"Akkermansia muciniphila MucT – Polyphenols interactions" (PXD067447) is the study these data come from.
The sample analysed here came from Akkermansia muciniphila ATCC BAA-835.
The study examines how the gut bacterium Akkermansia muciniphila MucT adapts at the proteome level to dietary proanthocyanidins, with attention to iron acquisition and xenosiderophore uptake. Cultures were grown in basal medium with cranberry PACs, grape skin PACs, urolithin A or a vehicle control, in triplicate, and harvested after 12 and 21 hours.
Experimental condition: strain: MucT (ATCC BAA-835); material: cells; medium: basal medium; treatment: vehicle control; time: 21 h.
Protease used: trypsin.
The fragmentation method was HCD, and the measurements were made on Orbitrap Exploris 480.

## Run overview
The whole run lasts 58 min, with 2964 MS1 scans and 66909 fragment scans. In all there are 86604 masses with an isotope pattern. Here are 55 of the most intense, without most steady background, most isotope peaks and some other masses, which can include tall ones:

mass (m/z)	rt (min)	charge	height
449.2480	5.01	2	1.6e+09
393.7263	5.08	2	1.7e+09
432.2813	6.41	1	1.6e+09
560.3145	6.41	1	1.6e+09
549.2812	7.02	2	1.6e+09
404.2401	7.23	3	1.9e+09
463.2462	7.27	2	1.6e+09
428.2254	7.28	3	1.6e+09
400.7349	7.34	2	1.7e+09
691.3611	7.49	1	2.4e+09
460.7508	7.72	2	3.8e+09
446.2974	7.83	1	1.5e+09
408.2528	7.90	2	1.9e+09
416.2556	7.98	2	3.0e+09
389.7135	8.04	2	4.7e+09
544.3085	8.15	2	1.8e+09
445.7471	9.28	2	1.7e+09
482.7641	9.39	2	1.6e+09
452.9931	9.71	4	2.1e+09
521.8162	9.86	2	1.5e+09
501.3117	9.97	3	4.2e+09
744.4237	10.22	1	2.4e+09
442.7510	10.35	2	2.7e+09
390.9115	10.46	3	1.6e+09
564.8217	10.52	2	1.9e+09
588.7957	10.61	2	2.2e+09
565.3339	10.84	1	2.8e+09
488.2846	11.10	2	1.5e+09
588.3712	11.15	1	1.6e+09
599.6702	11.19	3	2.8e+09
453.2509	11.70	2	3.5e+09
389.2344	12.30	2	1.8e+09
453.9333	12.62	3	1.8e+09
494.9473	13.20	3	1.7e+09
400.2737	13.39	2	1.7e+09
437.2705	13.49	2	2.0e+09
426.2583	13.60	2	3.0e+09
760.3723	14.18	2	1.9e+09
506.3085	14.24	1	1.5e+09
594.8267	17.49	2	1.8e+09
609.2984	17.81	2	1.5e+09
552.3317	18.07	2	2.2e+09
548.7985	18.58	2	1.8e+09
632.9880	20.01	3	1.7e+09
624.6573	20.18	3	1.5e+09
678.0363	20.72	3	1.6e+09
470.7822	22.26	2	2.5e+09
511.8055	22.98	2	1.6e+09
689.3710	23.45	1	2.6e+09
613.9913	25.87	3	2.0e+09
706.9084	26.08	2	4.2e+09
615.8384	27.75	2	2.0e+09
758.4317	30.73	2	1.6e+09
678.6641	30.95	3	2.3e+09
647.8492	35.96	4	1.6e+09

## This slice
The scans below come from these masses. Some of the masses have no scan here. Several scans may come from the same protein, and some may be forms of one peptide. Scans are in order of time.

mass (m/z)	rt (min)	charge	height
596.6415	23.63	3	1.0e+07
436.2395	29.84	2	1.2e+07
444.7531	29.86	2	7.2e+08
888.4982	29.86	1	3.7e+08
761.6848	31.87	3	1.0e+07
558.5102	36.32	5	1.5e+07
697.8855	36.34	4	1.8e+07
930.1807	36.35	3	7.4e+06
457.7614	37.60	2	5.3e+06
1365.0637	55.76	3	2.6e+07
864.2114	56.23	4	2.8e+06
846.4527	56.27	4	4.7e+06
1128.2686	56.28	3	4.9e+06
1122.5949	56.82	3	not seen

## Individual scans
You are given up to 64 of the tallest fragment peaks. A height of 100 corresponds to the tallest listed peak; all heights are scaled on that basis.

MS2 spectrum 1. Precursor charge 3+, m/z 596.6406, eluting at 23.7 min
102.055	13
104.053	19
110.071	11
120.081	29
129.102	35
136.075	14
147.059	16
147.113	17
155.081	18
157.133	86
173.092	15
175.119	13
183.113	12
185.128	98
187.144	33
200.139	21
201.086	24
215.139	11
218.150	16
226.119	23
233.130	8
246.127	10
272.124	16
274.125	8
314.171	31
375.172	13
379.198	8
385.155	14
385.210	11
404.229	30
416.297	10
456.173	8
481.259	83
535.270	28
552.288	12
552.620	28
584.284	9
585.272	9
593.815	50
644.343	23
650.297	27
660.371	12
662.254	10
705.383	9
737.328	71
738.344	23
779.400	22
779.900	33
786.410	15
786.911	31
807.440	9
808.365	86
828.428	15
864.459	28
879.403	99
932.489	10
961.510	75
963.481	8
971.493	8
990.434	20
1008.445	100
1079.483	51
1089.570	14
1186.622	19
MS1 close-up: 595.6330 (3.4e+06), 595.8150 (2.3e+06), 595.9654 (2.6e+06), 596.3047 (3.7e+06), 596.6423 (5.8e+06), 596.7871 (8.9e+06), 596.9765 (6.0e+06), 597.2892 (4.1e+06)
Putative IDs: {"QVC(pam)VTPGAPGFEDKIR": "70%"}
Protein: Peptidase M42 family protein (Amuc_0867, B2UQG5), if the peptide is right
Ions assigned: 102.06: imm(E) | 120.08: imm(F) | 175.12: y1 | 200.14: a2 | 226.12: int. PGA | 375.17: int. C(pam)VT | 385.16: b3-NH3 | 416.30: y3 | 481.26: y8 2+ | 584.28: b5-H2O | 585.27: b5-NH3 | 593.82: y11 2+ | 644.34: y12 2+ | 660.37: y5 | 807.44: y6 | 864.46: y7 | 961.51: y8 | 963.48: b10-H2O | 1089.57: y10 | 1186.62: y11

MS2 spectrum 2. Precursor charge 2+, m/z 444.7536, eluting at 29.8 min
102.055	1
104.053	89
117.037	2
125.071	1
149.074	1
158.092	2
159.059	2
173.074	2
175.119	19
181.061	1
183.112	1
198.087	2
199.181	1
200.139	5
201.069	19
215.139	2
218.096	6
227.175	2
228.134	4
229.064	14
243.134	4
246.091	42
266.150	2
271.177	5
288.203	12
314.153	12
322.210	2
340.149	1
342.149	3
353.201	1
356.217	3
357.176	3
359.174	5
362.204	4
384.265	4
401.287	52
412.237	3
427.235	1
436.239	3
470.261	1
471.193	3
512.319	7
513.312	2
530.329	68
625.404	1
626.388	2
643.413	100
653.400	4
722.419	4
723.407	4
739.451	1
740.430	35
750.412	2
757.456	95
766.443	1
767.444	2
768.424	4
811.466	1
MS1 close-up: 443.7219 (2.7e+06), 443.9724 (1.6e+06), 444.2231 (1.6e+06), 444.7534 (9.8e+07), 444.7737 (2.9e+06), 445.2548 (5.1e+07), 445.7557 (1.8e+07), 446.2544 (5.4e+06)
Putative IDs: {"MNLELLR": "99%"}
Protein: Peptidase M42 family protein (Amuc_0867, B2UQG5)
Ions assigned: 102.06: imm(E) | 104.05: imm(M) | 158.09: y1-NH3 | 175.12: y1 | 199.18: int. LL-CO | 200.14: int. NL-CO | 215.14: int. LE-CO | 218.10: a2 | 227.18: int. LL | 228.13: int. NL | 229.06: b2-NH3 | 243.13: int. LE | 246.09: b2 | 271.18: y2-NH3 | 288.20: y2 | 322.21: y5 2+ | 342.15: b3-NH3 | 356.22: int. LEL | 357.18: int. NLE | 359.17: b3 | 384.27: y3-NH3 | 401.29: y3 | 436.24: prec-NH3 2+ | 470.26: int. NLEL | 471.19: b4-NH3 | 512.32: y4-H2O | 530.33: y4 | 625.40: y5-H2O | 626.39: y5-NH3 | 643.41: y5 | 739.45: y6-H2O | 740.43: y6-NH3 | 757.46: y6

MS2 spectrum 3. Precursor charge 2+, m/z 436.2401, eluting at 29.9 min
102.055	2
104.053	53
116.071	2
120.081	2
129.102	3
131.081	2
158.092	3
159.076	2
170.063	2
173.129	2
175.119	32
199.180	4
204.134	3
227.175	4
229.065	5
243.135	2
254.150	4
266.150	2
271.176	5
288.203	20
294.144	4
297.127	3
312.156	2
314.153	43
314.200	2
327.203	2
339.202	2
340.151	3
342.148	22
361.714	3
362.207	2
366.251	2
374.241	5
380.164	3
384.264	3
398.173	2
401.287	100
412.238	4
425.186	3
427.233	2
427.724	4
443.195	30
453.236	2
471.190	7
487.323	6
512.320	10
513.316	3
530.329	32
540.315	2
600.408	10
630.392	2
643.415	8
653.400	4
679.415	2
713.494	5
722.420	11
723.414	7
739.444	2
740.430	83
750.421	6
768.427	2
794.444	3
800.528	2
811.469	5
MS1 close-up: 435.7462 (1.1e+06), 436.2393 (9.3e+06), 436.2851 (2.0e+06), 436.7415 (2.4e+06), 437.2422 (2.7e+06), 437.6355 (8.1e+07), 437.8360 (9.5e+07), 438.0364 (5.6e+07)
Compared with scan 2, this peptide measures about 17.03 Da lighter. Recurring here: that scan's y1, y2, y3, y4 and y5. Shifted by that mass: that scan's b2 to 229.07, b3 to 342.15, y6 to 740.43.
Putative IDs: {"MN(-nh3)LELLR": "75%"}
Protein: Peptidase M42 family protein (Amuc_0867, B2UQG5), if the peptide is right
Ions assigned: 102.06: imm(E) | 104.05: imm(M) | 158.09: y1-NH3 | 175.12: y1 | 199.18: int. LL-CO | 227.18: int. LL | 229.07: b2 | 243.14: int. LE | 271.18: y2-NH3 | 288.20: y2 | 314.15: a3 | 340.15: int. N(-nh3)LE | 342.15: b3 | 361.71: y6-H2O 2+ | 362.21: y6-NH3 2+ | 384.26: y3-NH3 | 401.29: y3 | 427.23: prec-H2O 2+ | 427.72: prec-NH3 2+ | 443.20: a4 | 453.24: int. N(-nh3)LEL | 471.19: b4 | 512.32: y4-H2O | 530.33: y4 | 643.42: y5 | 722.42: y6-H2O | 740.43: y6

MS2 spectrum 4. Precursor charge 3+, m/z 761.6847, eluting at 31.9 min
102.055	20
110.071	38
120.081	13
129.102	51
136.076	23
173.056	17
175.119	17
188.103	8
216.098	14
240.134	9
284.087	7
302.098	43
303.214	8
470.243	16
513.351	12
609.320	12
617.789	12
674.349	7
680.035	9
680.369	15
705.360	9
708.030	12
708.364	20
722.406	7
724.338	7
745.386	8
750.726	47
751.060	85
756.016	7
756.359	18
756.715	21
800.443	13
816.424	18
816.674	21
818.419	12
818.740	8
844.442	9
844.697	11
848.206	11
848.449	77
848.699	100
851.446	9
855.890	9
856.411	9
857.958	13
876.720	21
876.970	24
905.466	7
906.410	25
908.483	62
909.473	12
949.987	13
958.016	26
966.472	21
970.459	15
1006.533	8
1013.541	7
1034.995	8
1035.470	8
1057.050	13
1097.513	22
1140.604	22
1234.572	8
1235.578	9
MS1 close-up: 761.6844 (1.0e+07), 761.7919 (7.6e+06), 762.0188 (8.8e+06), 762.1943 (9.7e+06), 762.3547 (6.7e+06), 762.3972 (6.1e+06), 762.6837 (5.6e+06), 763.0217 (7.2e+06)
Putative IDs: {"NTEKTMMAAAHMDEIGFMVR": "90%"}
Protein: Peptidase M42 family protein (Amuc_0867, B2UQG5)
Ions assigned: 102.06: imm(E) | 110.07: imm(H) | 120.08: imm(F) | 175.12: y1 | 188.10: a2 | 216.10: b2 | 609.32: y5 | 617.79: y10 2+ | 722.41: y6 | 724.34: y13 2+ | 756.02: prec-NH3 3+ | 851.45: y7 | 966.47: y8 | 1097.51: y9 | 1234.57: y10 | 1235.58: y10 isotope

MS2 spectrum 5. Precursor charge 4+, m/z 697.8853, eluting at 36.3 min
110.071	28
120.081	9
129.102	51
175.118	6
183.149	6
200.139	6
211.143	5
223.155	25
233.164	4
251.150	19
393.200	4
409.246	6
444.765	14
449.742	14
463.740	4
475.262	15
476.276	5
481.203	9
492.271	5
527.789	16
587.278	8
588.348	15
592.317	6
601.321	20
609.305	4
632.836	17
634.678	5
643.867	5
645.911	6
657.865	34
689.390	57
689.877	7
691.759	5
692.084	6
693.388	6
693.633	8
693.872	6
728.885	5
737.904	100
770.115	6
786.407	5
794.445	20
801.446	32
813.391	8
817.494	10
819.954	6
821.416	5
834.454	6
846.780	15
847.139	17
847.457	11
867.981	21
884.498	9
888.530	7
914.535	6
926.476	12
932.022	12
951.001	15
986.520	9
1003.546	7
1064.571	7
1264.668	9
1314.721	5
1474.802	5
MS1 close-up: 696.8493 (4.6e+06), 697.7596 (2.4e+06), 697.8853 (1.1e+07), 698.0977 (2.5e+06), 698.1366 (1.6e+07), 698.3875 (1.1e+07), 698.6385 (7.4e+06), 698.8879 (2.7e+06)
Putative IDs: {"HIDDKGFIKFLPLGGFDAKTLTAQR": "99%"}
Protein: Peptidase M42 family protein (Amuc_0867, B2UQG5)
Ions assigned: 110.07: imm(H) | 120.08: imm(F) | 175.12: y1 | 183.15: int. LP-CO | 200.14: int. AK | 211.14: int. LP | 223.16: a2 | 251.15: b2 | 409.25: y7 2+ | 444.77: y8 2+ | 463.74: b8 2+ | 475.26: y4 | 481.20: b4 | 492.27: y14 3+ | 527.79: b9 2+ | 587.28: int. PLGGFD | 588.35: y5 | 592.32: b10-H2O 2+ | 601.32: b10 2+ | 609.31: b5 | 632.84: y12 2+ | 657.87: b11 2+ | 689.39: y6 | 693.39: prec-H2O 4+ | 693.63: prec-NH3 4+ | 737.90: y14 2+ | 770.12: y21 3+ | 794.45: y15 2+ | 813.39: b7 | 817.49: y7 | 819.95: b15 2+ | 867.98: y16 2+ | 884.50: y24 3+ | 888.53: y8 | 926.48: b8 | 932.02: y17 2+ | 951.00: b17 2+ | 986.52: b18 2+ | 1003.55: y9 | 1264.67: y12 | 1314.72: b11 | 1474.80: y14

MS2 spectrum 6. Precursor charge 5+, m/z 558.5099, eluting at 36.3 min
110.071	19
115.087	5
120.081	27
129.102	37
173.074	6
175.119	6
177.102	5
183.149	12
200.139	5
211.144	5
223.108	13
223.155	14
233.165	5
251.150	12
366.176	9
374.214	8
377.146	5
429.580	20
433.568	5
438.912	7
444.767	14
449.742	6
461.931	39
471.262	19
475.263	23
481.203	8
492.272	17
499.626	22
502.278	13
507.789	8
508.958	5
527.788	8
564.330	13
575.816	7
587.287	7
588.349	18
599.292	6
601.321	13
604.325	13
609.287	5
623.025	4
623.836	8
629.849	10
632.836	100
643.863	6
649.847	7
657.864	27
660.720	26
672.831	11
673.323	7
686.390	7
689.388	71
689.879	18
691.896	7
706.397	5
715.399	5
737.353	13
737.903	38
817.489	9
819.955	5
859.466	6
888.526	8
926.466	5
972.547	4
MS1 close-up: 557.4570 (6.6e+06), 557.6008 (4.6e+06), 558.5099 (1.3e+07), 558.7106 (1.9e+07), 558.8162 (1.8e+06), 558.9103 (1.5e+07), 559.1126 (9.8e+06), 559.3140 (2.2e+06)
Same neutral mass as scan 5, at another charge and at about the same time. Recurring here: that scan's y5, y6, y7, y8, y8 2+, y12 2+, y14 2+ and y14 3+.
Putative IDs: {"HIDDKGFIKFLPLGGFDAKTLTAQR": "99%"}
Protein: Peptidase M42 family protein (Amuc_0867, B2UQG5)
Ions assigned: 110.07: imm(H) | 120.08: imm(F) | 175.12: y1 | 183.15: int. LP-CO | 200.14: int. AK | 211.14: int. LP | 223.16: a2 | 251.15: b2 | 366.18: b3 | 374.21: y3 | 377.15: int. GGFD | 438.91: b11 3+ | 444.77: y8 2+ | 471.26: b12 3+ | 475.26: y4 | 481.20: b4 | 492.27: y14 3+ | 502.28: y9 2+ | 508.96: b13 3+ | 527.79: b9 2+ | 575.82: y10 2+ | 588.35: y5 | 601.32: b10 2+ | 604.33: y11 2+ | 623.84: y12-H2O 2+ | 632.84: y12 2+ | 657.86: b11 2+ | 689.39: y6 | 706.40: b12 2+ | 737.90: y14 2+ | 817.49: y7 | 819.96: b15 2+ | 859.47: y16-NH3 2+ | 888.53: y8 | 926.47: b8

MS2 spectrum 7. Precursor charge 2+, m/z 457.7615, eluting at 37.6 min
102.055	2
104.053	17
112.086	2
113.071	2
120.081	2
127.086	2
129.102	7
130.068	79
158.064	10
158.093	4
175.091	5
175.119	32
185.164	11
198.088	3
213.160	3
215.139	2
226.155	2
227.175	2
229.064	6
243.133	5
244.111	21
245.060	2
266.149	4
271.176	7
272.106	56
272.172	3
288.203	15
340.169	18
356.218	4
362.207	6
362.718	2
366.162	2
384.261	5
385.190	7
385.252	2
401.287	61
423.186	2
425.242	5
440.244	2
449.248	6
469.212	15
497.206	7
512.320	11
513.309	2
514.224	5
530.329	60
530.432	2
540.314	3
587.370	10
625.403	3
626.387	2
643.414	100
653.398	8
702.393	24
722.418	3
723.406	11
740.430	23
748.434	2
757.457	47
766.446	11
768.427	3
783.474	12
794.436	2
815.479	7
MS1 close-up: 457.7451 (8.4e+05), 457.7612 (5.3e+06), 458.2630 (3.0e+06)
Against scan 2, the neutral mass is about 26.02 Da heavier. The peaks in common include that scan's y1, y2, y3, y4, y5 and y6. Moved by the same mass: scan 2's b2 to 272.11, b3 to 385.19.
Putative IDs: {"(+26)-MNLELLR": "90%"}
Protein: Peptidase M42 family protein (Amuc_0867, B2UQG5)
Ions assigned: 102.06: imm(E) | 104.05: imm(M) | 112.09: imm(R-NH3) | 130.07: a1 | 158.06: b1 | 158.09: y1-NH3 | 175.12: y1 | 215.14: int. LE-CO | 227.18: int. LL | 243.13: int. LE | 244.11: a2 | 271.18: y2-NH3 | 272.11: b2 | 288.20: y2 | 356.22: int. LEL | 384.26: y3-NH3 | 385.19: b3 | 401.29: y3 | 449.25: prec-NH3 2+ | 497.21: b4-NH3 | 512.32: y4-H2O | 530.33: y4 | 625.40: y5-H2O | 626.39: y5-NH3 | 643.41: y5 | 740.43: y6-NH3 | 757.46: y6

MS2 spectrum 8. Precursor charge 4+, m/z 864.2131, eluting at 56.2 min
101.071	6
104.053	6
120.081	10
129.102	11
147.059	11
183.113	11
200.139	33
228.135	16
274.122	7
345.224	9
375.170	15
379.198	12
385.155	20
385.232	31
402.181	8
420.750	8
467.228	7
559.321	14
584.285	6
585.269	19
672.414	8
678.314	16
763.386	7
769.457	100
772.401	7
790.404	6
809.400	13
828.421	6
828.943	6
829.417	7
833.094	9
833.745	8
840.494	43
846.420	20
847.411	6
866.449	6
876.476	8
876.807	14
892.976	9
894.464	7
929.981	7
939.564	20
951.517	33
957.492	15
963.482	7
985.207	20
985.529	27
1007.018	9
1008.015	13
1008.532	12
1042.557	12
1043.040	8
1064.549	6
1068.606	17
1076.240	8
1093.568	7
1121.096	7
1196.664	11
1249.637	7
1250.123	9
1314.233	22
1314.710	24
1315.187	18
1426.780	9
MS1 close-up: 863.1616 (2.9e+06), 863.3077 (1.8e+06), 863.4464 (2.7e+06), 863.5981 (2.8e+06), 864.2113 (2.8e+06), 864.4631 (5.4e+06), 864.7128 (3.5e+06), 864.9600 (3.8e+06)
Putative IDs: {"QVC(pam)VTPGAPGFEDKIRDFIIQEVAPLVDAVR": "40%"}
Protein: Peptidase M42 family protein (Amuc_0867, B2UQG5), if the peptide is right
Ions assigned: 101.07: a1 | 120.08: imm(F) | 200.14: a2 | 228.14: b2 | 274.12: int. VC(pam) | 345.22: y3 | 375.17: int. C(pam)VT | 385.16: b3-NH3 | 385.23: y7 2+ | 402.18: b3 | 420.75: y8 2+ | 559.32: y5 | 584.29: b5-H2O | 585.27: b5-NH3 | 769.46: y7 | 809.40: b8-H2O | 840.49: y8 | 876.48: y23 3+ | 876.81: y23 3+ isotope | 939.56: y9 | 951.52: y26 3+ | 985.21: y27 3+ | 1068.61: y10 | 1076.24: y29 3+ | 1196.66: y11 | 1426.78: y26 2+

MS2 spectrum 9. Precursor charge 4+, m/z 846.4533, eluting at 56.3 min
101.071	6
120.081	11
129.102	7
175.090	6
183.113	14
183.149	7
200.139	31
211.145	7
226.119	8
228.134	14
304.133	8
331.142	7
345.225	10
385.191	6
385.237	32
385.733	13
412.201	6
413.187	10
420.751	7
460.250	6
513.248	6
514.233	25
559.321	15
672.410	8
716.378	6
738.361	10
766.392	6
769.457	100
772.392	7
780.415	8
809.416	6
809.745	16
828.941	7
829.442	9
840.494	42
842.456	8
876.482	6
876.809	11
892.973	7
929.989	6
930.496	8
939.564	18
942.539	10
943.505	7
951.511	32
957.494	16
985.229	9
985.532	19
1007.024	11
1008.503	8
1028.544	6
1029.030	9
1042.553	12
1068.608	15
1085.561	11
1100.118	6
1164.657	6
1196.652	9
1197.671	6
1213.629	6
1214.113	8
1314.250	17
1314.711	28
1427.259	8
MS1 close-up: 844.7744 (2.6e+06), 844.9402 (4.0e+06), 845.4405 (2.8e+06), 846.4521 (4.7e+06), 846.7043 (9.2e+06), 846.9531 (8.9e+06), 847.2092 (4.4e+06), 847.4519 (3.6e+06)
Putative IDs: {"QVCVTPGAPGFEDKIRDFIIQEVAPLVDAVR": "90%"}
Protein: Peptidase M42 family protein (Amuc_0867, B2UQG5)
Ions assigned: 101.07: a1 | 120.08: imm(F) | 183.15: int. PL-CO | 200.14: a2 | 211.15: int. PL | 226.12: int. PGA | 228.13: b2 | 304.13: int. CVT | 331.14: b3 | 345.23: y3 | 385.24: y7 2+ | 412.20: b4-H2O | 413.19: b4-NH3 | 420.75: y8 2+ | 460.25: y4 | 513.25: b5-H2O | 514.23: b5-NH3 | 559.32: y5 | 672.41: y6 | 738.36: b8-H2O | 769.46: y7 | 772.39: b21 3+ | 840.49: y8 | 876.48: y23 3+ | 876.81: y23 3+ isotope | 939.56: y9 | 951.51: y26 3+ | 1029.03: b19-NH3 2+ | 1068.61: y10 | 1085.56: y30 3+ | 1196.65: y11 | 1213.63: b22-H2O 2+ | 1214.11: b22-NH3 2+

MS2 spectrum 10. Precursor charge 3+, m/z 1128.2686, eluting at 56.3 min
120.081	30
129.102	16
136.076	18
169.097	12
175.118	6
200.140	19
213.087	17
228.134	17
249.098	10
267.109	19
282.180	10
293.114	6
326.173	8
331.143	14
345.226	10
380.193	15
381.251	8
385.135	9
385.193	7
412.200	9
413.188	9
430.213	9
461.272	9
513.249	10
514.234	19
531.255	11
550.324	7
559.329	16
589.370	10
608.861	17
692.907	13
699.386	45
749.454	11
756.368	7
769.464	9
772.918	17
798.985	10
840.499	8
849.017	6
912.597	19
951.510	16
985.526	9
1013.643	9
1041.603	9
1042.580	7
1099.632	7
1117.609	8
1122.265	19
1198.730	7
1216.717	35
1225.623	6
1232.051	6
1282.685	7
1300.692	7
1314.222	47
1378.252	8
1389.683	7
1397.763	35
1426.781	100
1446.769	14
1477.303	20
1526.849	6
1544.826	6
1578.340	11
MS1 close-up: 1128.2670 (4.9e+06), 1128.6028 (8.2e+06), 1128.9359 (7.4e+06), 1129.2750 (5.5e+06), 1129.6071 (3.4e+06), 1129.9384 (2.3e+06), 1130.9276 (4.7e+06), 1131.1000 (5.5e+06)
Same neutral mass as scan 9, at another charge and at about the same time. The peaks in common include that scan's b2, b3, y3, y5, y7 and y8.
Putative IDs: {"QVCVTPGAPGFEDKIRDFIIQEVAPLVDAVR": "90%"}
Protein: Peptidase M42 family protein (Amuc_0867, B2UQG5)
Ions assigned: 120.08: imm(F) | 169.10: int. AP | 175.12: y1 | 200.14: a2 | 228.13: b2 | 331.14: b3 | 345.23: y3 | 380.19: int. PGAPG | 381.25: int. VAPL | 412.20: b4-H2O | 413.19: b4-NH3 | 430.21: b4 | 461.27: y9-H2O 2+ | 513.25: b5-H2O | 514.23: b5-NH3 | 531.26: b5 | 559.33: y5 | 756.37: b8 | 769.46: y7 | 840.50: y8 | 1041.60: y18 2+ | 1122.27: prec-H2O 3+ | 1314.22: y23 2+ | 1378.25: y25 2+ | 1426.78: y26 2+ | 1477.30: y27 2+ | 1526.85: y28 2+ | 1578.34: y29 2+

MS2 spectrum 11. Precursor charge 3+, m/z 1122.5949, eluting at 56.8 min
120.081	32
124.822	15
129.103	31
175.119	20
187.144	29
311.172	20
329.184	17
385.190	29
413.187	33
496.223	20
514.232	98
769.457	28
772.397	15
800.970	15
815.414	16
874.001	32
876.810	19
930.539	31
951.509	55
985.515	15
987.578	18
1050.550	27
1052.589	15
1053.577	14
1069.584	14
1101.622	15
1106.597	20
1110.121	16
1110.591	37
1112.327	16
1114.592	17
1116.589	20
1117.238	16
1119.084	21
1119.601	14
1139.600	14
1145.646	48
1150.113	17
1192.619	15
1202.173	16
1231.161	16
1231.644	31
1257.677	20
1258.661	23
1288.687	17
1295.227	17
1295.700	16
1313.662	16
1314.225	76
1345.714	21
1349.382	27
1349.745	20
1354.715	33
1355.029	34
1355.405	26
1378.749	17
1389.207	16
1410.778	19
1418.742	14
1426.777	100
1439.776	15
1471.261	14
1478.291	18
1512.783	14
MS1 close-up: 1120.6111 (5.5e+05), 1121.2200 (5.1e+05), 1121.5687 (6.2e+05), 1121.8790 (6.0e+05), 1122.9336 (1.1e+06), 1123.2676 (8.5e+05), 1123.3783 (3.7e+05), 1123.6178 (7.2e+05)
Relative to scan 10, the neutral mass is about 17.02 Da lighter. Shared peaks include that scan's y1, y7, y23 2+ and y26 2+. Moved by the same mass: scan 10's b4 to 413.19, b5 to 514.23.
Putative IDs: {"(pyro)-QVCVTPGAPGFEDKIRDFIIQEVAPLVDAVR": "60%"}
Protein: Peptidase M42 family protein (Amuc_0867, B2UQG5), if the peptide is right
Ions assigned: 120.08: imm(F) | 175.12: y1 | 385.19: a4 | 413.19: b4 | 496.22: b5-H2O | 514.23: b5 | 769.46: y7 | 1116.59: prec-H2O 3+ | 1314.23: y23 2+ | 1349.75: y24 2+ | 1426.78: y26 2+

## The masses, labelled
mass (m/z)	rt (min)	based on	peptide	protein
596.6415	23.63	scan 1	QVC(pam)VTPGAPGFEDKIR (uncertain)	Peptidase M42 family protein (B2UQG5), if the peptide is right
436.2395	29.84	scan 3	MN(-nh3)LELLR (uncertain)	Peptidase M42 family protein (B2UQG5), if the peptide is right
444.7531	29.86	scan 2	MNLELLR	Peptidase M42 family protein (B2UQG5)
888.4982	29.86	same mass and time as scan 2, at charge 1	MNLELLR	Peptidase M42 family protein (B2UQG5)
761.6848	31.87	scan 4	NTEKTMMAAAHMDEIGFMVR	Peptidase M42 family protein (B2UQG5)
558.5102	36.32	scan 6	HIDDKGFIKFLPLGGFDAKTLTAQR	Peptidase M42 family protein (B2UQG5)
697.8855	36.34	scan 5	HIDDKGFIKFLPLGGFDAKTLTAQR	Peptidase M42 family protein (B2UQG5)
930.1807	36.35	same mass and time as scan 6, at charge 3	HIDDKGFIKFLPLGGFDAKTLTAQR	Peptidase M42 family protein (B2UQG5)
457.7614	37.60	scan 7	(+26)-MNLELLR	Peptidase M42 family protein (B2UQG5)
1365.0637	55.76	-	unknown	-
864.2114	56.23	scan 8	QVC(pam)VTPGAPGFEDKIRDFIIQEVAPLVDAVR (only a guess)	Peptidase M42 family protein (B2UQG5), if the peptide is right
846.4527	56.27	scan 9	QVCVTPGAPGFEDKIRDFIIQEVAPLVDAVR	Peptidase M42 family protein (B2UQG5)
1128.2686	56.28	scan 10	QVCVTPGAPGFEDKIRDFIIQEVAPLVDAVR	Peptidase M42 family protein (B2UQG5)
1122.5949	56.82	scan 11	(pyro)-QVCVTPGAPGFEDKIRDFIIQEVAPLVDAVR (uncertain)	Peptidase M42 family protein (B2UQG5), if the peptide is right

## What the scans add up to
- Scans 2, 4, 5, 6, 7, 9 and 10: 4 peptides of Peptidase M42 family protein (Amuc_0867, B2UQG5). These scans cover residues 1-38 and 53-97 of its 382 residues. Scans 1, 3, 8 and 11 may belong here too.